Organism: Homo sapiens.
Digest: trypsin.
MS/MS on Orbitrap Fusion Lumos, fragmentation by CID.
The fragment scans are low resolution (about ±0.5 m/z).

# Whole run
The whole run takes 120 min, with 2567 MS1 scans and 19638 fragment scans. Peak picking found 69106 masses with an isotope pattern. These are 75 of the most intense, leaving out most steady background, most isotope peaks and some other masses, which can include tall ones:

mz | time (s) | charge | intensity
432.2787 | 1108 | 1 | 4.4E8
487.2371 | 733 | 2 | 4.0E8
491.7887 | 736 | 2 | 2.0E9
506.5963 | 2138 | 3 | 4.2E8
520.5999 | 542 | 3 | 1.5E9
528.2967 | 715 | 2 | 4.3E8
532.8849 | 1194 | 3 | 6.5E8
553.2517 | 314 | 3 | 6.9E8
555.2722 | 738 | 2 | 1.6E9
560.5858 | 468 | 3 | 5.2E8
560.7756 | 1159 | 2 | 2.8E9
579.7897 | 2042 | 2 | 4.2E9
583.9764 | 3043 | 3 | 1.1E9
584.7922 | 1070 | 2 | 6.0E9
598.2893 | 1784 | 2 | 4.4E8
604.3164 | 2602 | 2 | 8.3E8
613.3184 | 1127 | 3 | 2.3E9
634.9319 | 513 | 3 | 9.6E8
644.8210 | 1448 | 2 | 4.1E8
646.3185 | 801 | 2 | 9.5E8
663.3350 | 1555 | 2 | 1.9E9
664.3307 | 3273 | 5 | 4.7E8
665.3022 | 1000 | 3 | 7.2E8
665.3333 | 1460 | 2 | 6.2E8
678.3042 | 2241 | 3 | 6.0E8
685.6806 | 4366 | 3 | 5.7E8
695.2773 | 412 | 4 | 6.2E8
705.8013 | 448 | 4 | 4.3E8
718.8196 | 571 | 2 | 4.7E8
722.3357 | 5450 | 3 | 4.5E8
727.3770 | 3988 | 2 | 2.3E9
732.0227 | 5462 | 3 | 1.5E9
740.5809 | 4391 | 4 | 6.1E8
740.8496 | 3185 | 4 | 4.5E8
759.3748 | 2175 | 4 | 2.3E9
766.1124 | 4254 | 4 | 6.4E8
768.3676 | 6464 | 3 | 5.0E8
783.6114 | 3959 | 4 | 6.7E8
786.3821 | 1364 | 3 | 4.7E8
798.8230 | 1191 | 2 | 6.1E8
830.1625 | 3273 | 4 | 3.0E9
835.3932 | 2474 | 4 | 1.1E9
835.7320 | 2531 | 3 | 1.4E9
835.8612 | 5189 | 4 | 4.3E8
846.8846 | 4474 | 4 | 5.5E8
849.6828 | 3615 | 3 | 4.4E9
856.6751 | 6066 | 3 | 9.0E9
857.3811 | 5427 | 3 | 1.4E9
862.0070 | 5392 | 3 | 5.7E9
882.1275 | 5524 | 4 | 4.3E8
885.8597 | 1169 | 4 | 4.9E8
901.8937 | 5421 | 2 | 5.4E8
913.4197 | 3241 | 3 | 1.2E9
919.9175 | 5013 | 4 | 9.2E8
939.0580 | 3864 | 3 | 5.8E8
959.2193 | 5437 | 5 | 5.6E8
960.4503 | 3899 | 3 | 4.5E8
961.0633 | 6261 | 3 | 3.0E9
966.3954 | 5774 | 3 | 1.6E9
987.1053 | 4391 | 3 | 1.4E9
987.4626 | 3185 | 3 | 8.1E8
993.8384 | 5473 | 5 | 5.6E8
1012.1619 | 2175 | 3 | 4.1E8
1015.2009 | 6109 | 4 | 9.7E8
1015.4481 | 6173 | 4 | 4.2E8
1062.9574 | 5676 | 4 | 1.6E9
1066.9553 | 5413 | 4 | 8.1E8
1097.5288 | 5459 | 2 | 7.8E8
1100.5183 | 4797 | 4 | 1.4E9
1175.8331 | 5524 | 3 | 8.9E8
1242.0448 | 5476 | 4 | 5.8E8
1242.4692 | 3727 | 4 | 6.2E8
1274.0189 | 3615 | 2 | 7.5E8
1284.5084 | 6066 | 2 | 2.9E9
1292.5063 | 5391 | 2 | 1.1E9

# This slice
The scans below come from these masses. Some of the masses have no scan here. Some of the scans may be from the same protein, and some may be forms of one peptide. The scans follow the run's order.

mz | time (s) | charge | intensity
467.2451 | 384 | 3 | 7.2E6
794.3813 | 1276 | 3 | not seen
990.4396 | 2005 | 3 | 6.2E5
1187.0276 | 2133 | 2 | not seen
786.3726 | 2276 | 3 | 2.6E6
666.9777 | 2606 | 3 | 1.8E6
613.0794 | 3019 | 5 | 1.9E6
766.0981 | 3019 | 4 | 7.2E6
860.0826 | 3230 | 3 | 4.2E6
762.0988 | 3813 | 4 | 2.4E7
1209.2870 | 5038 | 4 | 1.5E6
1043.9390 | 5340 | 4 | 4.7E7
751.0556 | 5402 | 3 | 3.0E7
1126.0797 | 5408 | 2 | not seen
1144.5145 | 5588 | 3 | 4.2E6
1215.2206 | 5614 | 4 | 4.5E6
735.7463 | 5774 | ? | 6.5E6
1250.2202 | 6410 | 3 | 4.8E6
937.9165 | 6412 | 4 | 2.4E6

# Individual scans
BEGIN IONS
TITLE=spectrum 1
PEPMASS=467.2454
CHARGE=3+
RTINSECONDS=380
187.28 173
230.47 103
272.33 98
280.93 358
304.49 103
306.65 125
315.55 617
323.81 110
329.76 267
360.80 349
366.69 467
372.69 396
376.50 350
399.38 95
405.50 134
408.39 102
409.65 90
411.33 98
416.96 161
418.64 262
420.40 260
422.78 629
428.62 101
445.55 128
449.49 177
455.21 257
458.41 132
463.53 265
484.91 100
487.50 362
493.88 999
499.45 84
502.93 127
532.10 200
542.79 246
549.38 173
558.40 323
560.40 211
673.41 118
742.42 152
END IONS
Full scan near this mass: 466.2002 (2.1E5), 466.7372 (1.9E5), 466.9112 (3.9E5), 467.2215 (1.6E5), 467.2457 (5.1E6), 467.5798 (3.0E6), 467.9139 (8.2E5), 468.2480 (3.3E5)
Best candidate: (+229.16)-DQSLS(+79.97)PSK(+229.16)
Assignment confidence: 30%
Not ruled out: (+229.16)-DQS(+79.97)LSPSK(+229.16) [20%]
Peak annotations, assuming the first: 315.55 y4-H3PO4++, 280.93 y3++ or b3++, 376.50 y1, 463.53 y2, 420.40 b6-H3PO4++, 560.40 y3 or b3, 673.41 b4

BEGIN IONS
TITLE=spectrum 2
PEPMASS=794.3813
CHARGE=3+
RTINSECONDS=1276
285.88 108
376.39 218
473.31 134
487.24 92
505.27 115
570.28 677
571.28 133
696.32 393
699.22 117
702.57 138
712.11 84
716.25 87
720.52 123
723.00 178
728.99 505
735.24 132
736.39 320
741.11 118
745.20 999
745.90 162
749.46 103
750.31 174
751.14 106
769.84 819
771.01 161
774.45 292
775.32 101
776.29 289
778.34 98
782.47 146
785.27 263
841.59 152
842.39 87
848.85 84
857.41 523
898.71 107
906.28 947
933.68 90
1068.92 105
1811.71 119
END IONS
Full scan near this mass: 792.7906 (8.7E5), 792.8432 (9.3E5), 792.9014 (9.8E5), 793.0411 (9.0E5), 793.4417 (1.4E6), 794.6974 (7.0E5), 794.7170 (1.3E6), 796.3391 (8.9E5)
Best candidate: (+229.16)-AAQSNENLSDS(+79.97)QQEPPK(+229.16)
Assignment confidence: 45%
Not ruled out: (+229.16)-AAQSNENLS(+79.97)DSQQEPPK(+229.16) [25%]; (+229.16)-AAQS(+79.97)NENLSDSQQEPPK(+229.16) [20%]
Peak annotations, assuming the first: 906.28 b14++, 570.28 y3, 857.41 b14-H3PO4++, 728.99 b12-H3PO4++, 776.29 y11++, 376.39 y1, 473.31 y2, 571.28 y3 isotope, 1811.71 b14, 699.22 y4, 285.88 y3++, 848.85 y13-H3PO4++

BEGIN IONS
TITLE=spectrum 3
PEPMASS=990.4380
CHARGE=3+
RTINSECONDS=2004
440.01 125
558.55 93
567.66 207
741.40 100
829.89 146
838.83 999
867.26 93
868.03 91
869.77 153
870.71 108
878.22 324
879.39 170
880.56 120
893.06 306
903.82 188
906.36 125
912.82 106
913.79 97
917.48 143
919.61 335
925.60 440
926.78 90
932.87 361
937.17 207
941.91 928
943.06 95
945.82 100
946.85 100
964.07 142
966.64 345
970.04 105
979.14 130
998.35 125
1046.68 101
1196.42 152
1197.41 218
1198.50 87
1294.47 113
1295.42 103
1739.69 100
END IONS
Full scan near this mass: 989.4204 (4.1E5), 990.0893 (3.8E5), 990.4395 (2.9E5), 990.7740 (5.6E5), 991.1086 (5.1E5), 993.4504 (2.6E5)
Best candidate: (+229.16)-AAAAGLGHPASPGGSEDGPPGS(+79.97)EEEDAAR
Assignment confidence: 90%
Peak annotations: 838.83 b17++, 878.22 b8, 567.66 b11++, 879.39 b8 isotope, 964.07 b20++, 906.36 b19-H2O++, 998.35 y20++, 440.01 b8++, 1294.47 y12, 1295.42 y12 isotope, 1046.68 b10 or y21++, 741.40 b7, 1739.69 y17, 867.26 b18++

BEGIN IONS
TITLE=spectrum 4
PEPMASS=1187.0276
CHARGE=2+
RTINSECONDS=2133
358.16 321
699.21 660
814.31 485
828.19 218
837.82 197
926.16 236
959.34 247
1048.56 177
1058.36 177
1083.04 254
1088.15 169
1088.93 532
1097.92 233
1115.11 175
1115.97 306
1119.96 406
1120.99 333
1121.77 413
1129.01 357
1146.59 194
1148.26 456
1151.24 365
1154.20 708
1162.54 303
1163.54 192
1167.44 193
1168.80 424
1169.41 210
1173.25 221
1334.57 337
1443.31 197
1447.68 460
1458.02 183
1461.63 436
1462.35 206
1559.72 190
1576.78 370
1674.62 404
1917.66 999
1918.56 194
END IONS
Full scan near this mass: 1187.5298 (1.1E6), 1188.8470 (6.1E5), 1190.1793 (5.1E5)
Best candidate: (+229.16)-QPEDDSSQAFISTQNGS(+79.97)PR
Assignment confidence: 70%
Not ruled out: (+229.16)-QPEDDSSQAFIS(+79.97)TQNGSPR [10%]; (+229.16)-QPEDDSSQAFIST(+79.97)QNGSPR [5%]
Peak annotations, assuming the first: 699.21 b4, 814.31 b5, 1447.68 b11, 1461.63 y14-H3PO4, 1674.62 y15, 1576.78 y15-H3PO4, 1334.57 b10, 358.16 b1, 959.34 y18-H3PO4++, 926.16 y8, 828.19 y8-H3PO4, 1169.41 y10-NH3 or b9-H2O, 837.82 y15++, 1559.72 y14

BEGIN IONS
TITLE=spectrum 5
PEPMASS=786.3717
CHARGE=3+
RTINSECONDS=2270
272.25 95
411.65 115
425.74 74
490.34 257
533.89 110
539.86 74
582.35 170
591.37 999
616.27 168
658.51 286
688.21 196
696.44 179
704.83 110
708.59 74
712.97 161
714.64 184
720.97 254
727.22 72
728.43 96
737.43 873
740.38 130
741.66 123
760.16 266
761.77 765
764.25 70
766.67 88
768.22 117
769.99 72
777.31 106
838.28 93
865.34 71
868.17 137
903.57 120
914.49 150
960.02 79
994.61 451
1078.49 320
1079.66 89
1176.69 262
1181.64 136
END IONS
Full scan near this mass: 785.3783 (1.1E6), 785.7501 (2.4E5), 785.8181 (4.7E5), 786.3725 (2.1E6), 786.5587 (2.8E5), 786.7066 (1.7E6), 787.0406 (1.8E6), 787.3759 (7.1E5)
Best candidate: (+229.16)-QGSNPHESDPLQGSAALS(+79.97)PR
Assignment confidence: 98%
Peak annotations: 591.37 b9++, 994.61 b18-H3PO4++, 1176.69 y11, 490.34 b7++, 696.44 b11++ or b5-NH3, 616.27 b4, 868.17 b15++, 1181.64 b9, 740.38 y8-H3PO4, 903.57 b16++, 533.89 b8++, 272.25 y2, 838.28 y8, 960.02 b17++, 425.74 b6++, 539.86 y11-H3PO4++, 764.25 y7-NH3

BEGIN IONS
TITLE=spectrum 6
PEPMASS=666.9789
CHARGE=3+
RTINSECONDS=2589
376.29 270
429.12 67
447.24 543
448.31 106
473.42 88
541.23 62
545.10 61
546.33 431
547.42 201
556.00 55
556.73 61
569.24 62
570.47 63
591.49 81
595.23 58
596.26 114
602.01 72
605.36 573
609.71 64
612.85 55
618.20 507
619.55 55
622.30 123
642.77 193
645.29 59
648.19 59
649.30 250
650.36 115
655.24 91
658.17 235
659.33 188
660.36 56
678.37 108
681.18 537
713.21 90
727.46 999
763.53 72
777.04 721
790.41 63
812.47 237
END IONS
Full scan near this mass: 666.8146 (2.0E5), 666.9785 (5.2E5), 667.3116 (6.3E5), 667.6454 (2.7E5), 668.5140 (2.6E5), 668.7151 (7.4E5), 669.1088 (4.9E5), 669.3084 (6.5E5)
Best candidate: (+229.16)-DHSDS(+79.97)DDQMLVAK(+229.16)
Assignment confidence: 75%
Not ruled out: (+229.16)-DHS(+79.97)DSDDQMLVAK(+229.16) [25%]
Peak annotations, assuming the first: 727.46 b10++, 777.04 b11++, 605.36 b8++, 447.24 y2, 546.33 y3, 376.29 y1, 649.30 y9-H2O++, 812.47 b12++, 658.17 y9++, 547.42 y3 isotope, 596.26 b8-H2O++, 678.37 b10-H3PO4++, 448.31 y2 isotope, 763.53 b12-H3PO4++, 790.41 y5, 569.24 b3

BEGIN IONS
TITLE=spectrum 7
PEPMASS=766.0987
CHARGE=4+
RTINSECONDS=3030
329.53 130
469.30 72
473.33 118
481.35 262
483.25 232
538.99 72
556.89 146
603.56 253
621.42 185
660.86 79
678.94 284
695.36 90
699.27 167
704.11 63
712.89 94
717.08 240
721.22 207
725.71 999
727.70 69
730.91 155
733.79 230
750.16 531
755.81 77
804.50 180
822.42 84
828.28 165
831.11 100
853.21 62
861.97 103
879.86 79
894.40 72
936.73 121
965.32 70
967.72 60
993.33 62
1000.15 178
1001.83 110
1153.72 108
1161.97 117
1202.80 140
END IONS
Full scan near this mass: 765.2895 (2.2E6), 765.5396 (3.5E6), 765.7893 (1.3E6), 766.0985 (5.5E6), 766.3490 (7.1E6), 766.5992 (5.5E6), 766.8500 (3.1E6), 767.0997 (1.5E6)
Best candidate: (+229.16)-EGPGEEHFEDM(+15.99)AS(+79.97)DEDMK(+229.16)PK(+229.16)
Assignment confidence: 99%
Peak annotations: 678.94 b10++, 481.35 y4++, 603.56 y6++, 483.25 b7++, 621.42 b9++, 804.50 y10-H3PO4++, 1000.15 y13-H3PO4++, 699.27 b5, 828.28 b6, 730.91 y9-H3PO4++, 556.89 b8++, 473.33 y2, 1001.83 b16-H3PO4++, 861.97 y11-H3PO4++, 695.36 y8-H3PO4++, 822.42 b13-H3PO4++, 879.86 b14-H3PO4++, 660.86 y7++, 755.81 y15-H3PO4+++, 538.99 y5++, 965.32 b7, 853.21 y10++, 993.33 b15++

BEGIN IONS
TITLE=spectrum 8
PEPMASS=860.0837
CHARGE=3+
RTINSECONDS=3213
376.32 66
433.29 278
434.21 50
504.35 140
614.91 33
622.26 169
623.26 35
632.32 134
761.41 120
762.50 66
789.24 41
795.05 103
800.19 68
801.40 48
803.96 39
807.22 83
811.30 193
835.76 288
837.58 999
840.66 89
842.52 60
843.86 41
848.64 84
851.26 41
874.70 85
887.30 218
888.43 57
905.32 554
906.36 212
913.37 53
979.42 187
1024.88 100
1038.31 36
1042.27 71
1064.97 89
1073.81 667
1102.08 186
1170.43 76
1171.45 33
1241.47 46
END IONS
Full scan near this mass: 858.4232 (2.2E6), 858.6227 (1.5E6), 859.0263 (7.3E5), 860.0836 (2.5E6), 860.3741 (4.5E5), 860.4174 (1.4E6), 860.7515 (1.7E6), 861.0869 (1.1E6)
Best candidate: (+229.16)-S(+79.97)PQPSVPEQSDNELEQAGK(+229.16)
Assignment confidence: 95%
Peak annotations: 837.58 y13++, 1073.81 b17++, 905.32 b6, 433.29 y2, 887.30 y14++ or b6-H2O, 906.36 b6 isotope, 979.42 y16++, 1102.08 b18++, 622.26 b3, 504.35 y3, 632.32 y4, 761.41 y5, 1024.88 b17-H3PO4++, 1064.97 b17-H2O++ or b17-NH3++, 874.70 y6, 762.50 y5 isotope, 376.32 y1, 434.21 y2 isotope, 1241.47 b9-H2O, 843.86 b13-H2O++, 803.96 b13-H3PO4++, 623.26 b3 isotope

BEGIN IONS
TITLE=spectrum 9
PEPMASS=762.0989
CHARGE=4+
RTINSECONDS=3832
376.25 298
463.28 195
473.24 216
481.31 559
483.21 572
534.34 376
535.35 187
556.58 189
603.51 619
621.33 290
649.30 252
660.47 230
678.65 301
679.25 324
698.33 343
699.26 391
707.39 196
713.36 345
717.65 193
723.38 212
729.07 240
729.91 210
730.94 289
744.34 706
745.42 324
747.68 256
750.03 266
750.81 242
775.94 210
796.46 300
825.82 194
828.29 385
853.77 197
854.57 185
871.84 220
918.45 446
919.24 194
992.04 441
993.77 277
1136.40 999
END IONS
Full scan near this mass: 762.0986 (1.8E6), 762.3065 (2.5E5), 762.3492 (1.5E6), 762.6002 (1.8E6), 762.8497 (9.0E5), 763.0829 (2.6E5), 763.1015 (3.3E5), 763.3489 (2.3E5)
Against scan 7, the neutral mass is about 16.00 Da lighter. Recurring here: scan 7's b6, b7++, b8++, b9++, b10++, y2, y4++ and y6++.
Best candidate: (+229.16)-EGPGEEHFEDMAS(+79.97)DEDMK(+229.16)PK(+229.16)
Assignment confidence: 99%
Peak annotations: 744.34 b11++, 603.51 y6++, 483.21 b7++, 481.31 y4++, 918.45 y12-H3PO4++, 992.04 y13-H3PO4++, 699.26 b5, 828.29 b6, 679.25 b10++, 796.46 y10-H3PO4++, 376.25 y1, 621.33 b9++, 730.94 y9-H3PO4++, 993.77 b16-H3PO4++, 871.84 b14-H3PO4++, 473.24 y2, 556.58 b8++

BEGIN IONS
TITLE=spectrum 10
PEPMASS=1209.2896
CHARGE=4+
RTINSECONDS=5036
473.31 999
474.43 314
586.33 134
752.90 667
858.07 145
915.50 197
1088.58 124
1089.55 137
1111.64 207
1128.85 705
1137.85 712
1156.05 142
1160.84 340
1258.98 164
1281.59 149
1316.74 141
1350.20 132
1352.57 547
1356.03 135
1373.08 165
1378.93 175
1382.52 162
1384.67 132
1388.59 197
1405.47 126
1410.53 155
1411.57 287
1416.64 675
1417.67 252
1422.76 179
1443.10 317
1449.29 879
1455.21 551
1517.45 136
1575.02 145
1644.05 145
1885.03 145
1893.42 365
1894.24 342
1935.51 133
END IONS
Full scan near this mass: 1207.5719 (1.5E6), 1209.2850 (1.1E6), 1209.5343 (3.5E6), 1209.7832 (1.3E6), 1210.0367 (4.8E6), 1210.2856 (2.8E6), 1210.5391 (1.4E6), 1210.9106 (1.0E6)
Best candidate: (+229.16)-YVES(+79.97)DDEK(+229.16)PLDDETVNEDASNENSENDITM(+15.99)QS(+79.97)LPK(+229.16)
Assignment confidence: 25%
Not ruled out: (+229.16)-YVES(+79.97)DDEK(+229.16)PLDDETVNEDASNENS(+79.97)ENDITM(+15.99)QSLPK(+229.16) [15%]; (+229.16)-YVES(+79.97)DDEK(+229.16)PLDDETVNEDASNENSENDIT(+79.97)M(+15.99)QSLPK(+229.16) [10%]; (+229.16)-YVES(+79.97)DDEK(+229.16)PLDDETVNEDAS(+79.97)NENSENDITM(+15.99)QSLPK(+229.16) [10%]
Peak annotations, assuming the first: 473.31 y2, 1137.85 b15++, 1352.57 b19++, 474.43 y2 isotope, 1111.64 y7-H2O, 915.50 b11++, 1258.98 b17++, 858.07 b10++, 1316.74 b18++, 1517.45 b22++, 586.33 y3, 1405.47 y32+++

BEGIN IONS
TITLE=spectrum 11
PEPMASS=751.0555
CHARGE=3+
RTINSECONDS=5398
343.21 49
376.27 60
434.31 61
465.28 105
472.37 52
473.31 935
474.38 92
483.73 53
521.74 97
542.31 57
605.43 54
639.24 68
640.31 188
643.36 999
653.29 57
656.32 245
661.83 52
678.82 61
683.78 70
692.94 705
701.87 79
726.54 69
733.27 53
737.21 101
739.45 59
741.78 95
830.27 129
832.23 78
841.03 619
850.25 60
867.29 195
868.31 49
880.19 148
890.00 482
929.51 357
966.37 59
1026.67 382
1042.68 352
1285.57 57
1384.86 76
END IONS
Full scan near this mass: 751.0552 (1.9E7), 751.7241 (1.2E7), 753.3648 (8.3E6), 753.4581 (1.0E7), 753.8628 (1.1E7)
Best candidate: (+229.16)-EDENLVINEVINS(+79.97)PK(+229.16)
Assignment confidence: 99%
Peak annotations: 643.36 b9++, 473.31 y2, 692.94 b10++, 841.03 b13-H3PO4++, 929.51 b6, 1042.68 b7, 656.32 y4-H3PO4, 867.29 y5, 640.31 y3, 830.27 b5, 465.28 b6++, 737.21 y4-NH3, 521.74 b7++, 1384.86 b10, 683.78 b10-H2O++, 434.31 y5++, 376.27 y1, 966.37 y6, 542.31 y3-H3PO4, 1285.57 b9, 605.43 y8++, 483.73 y6++, 661.83 y9++, 868.31 y5 isotope

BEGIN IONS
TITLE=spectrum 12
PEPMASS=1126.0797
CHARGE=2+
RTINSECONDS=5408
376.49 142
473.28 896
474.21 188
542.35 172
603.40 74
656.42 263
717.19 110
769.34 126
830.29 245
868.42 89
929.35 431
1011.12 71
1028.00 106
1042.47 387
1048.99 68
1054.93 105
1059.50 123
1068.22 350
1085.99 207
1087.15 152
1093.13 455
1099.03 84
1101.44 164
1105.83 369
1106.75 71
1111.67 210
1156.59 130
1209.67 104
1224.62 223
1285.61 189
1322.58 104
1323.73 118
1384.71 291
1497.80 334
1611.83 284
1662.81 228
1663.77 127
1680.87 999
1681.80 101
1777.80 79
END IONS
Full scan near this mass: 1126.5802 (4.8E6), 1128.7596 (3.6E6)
The same neutral mass as scan 11, at another charge and at about the same time. The peaks in common include that scan's b5, b6, b7, b9, b10 and y2.
Best candidate: (+229.16)-EDENLVINEVINS(+79.97)PK(+229.16)
Assignment confidence: 99%
Peak annotations: 1680.87 b13-H3PO4, 473.28 y2, 929.35 b6, 1042.47 b7, 1497.80 b11, 1384.71 b10, 1611.83 b12, 656.42 y4-H3PO4, 830.29 b5, 1224.62 y9-H3PO4, 1111.67 y8-H3PO4, 1285.61 b9, 474.21 b2, 542.35 y3-H3PO4, 1156.59 b8, 769.34 y5-H3PO4, 1323.73 y10-H3PO4, 717.19 b4, 1322.58 y9, 1209.67 y8, 1681.80 b13-H3PO4 isotope, 868.42 y6-H3PO4, 1777.80 b14-H3PO4, 603.40 b3

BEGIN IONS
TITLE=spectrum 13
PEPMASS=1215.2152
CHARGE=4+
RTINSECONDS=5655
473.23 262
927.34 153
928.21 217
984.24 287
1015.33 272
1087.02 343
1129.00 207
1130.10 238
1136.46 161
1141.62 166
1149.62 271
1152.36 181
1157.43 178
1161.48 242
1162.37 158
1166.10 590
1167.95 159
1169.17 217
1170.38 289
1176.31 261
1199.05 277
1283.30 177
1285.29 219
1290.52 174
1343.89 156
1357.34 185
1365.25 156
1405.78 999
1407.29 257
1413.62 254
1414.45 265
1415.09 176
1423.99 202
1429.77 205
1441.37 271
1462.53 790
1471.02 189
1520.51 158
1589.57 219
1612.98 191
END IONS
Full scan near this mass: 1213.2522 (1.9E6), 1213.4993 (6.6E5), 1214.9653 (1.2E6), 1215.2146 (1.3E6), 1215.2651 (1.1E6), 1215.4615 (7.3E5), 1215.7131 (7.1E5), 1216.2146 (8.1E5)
Best candidate: unidentified

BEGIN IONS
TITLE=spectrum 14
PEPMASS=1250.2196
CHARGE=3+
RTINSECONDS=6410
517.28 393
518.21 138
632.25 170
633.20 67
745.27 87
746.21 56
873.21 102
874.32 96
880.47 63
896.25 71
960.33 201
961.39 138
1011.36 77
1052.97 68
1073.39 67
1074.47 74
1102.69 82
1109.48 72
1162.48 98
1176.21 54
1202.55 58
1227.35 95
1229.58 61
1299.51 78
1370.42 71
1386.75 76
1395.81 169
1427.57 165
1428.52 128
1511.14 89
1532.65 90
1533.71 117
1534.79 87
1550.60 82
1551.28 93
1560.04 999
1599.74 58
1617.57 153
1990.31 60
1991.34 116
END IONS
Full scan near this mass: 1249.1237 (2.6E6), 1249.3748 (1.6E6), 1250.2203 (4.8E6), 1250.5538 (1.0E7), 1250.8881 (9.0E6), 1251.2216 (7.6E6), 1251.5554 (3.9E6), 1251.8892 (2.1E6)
Best candidate: (+229.16)-S(+79.97)PSSDLDTDAEGDDFELLDQSELSQLDPASSR
Assignment confidence: 60%
Not ruled out: (+229.16)-SPSS(+79.97)DLDTDAEGDDFELLDQSELSQLDPASSR [15%]; (+229.16)-SPS(+79.97)SDLDTDAEGDDFELLDQSELSQLDPASSR [10%]
Peak annotations, assuming the first: 517.28 y5, 960.33 y9, 632.25 y6, 1427.57 b11, 518.21 y5 isotope, 961.39 y9 isotope, 1428.52 b11 isotope, 873.21 y8, 1227.35 b9, 1532.65 y14, 745.27 y7, 1550.60 b26-H2O++ or b26-NH3++, 1011.36 b7, 896.25 b6, 1073.39 y10, 633.20 y6 isotope, 1202.55 y11, 1599.74 b13

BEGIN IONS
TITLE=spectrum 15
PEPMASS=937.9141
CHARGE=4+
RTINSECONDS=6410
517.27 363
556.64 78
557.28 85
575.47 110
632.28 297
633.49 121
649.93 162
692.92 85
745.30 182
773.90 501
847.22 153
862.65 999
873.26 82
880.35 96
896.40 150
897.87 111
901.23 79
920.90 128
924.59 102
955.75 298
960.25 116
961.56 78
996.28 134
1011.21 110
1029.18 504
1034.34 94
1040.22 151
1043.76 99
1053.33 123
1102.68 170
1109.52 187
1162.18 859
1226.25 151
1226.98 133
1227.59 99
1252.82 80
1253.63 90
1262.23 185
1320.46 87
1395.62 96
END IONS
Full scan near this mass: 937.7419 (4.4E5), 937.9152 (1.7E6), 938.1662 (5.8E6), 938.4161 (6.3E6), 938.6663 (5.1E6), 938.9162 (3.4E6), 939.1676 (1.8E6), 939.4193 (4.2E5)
Best candidate: (+229.16)-S(+79.97)PSSDLDTDAEGDDFELLDQSELSQLDPASSR
Assignment confidence: 50%
Not ruled out: (+229.16)-SPSS(+79.97)DLDTDAEGDDFELLDQSELSQLDPASSR [20%]; (+229.16)-SPS(+79.97)SDLDTDAEGDDFELLDQSELSQLDPASSR [20%]
Peak annotations, assuming the first: 517.27 y5, 632.28 y6, 745.30 y7, 1226.25 y22++, 896.40 b6, 1227.59 b9, 880.35 y16++, 873.26 y8, 1252.82 y23-H2O++, 556.64 b8++

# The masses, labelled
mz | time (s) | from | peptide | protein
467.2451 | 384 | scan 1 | (+229.16)-DQSLS(+79.97)PSK(+229.16) (only a guess) | MAGI3, if the peptide is right
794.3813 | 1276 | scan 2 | (+229.16)-AAQSNENLSDS(+79.97)QQEPPK(+229.16) (site uncertain) | YLPM1
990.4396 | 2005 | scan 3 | (+229.16)-AAAAGLGHPASPGGSEDGPPGS(+79.97)EEEDAAR | ARID3A
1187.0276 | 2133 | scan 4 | (+229.16)-QPEDDSSQAFISTQNGS(+79.97)PR (site uncertain) | MAGI3
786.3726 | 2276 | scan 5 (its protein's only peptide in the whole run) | (+229.16)-QGSNPHESDPLQGSAALS(+79.97)PR | DLX6 (rests on one peptide)
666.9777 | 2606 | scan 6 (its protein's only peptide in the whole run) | (+229.16)-DHSDS(+79.97)DDQMLVAK(+229.16) (site uncertain) | GPATCH2 (rests on one peptide)
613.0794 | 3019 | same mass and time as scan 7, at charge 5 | (+229.16)-EGPGEEHFEDM(+15.99)AS(+79.97)DEDMK(+229.16)PK(+229.16) | ARID3A
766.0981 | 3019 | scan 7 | (+229.16)-EGPGEEHFEDM(+15.99)AS(+79.97)DEDMK(+229.16)PK(+229.16) | ARID3A
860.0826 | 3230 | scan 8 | (+229.16)-S(+79.97)PQPSVPEQSDNELEQAGK(+229.16) | ESCO1
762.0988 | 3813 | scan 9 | (+229.16)-EGPGEEHFEDMAS(+79.97)DEDMK(+229.16)PK(+229.16) | ARID3A
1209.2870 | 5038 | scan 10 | (+229.16)-YVES(+79.97)DDEK(+229.16)PLDDETVNEDASNENSENDITM(+15.99)QS(+79.97)LPK(+229.16) (only a guess) | ATRX, if the peptide is right
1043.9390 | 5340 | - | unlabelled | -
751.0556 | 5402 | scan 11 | (+229.16)-EDENLVINEVINS(+79.97)PK(+229.16) | ESCO1
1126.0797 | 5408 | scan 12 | (+229.16)-EDENLVINEVINS(+79.97)PK(+229.16) | ESCO1
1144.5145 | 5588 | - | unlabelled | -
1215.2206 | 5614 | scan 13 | unlabelled | -
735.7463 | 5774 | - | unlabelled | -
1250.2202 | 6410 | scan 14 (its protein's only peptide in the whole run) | (+229.16)-S(+79.97)PSSDLDTDAEGDDFELLDQSELSQLDPASSR (site uncertain) | RETREG3 (rests on one peptide)
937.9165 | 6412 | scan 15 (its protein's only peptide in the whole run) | (+229.16)-S(+79.97)PSSDLDTDAEGDDFELLDQSELSQLDPASSR (site uncertain) | RETREG3 (rests on one peptide)

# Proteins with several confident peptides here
- Scans 3, 7 and 9: 2 peptides of AT-rich interactive domain-containing protein 3A (ARID3A, Q99856). These scans cover residues 67-95 and 107-126 of its 593 residues.
- Scans 8, 11 and 12: 2 peptides of N-acetyltransferase ESCO1 (ESCO1, Q5FWF5). These scans cover residues 188-202 and 279-297 of its 840 residues.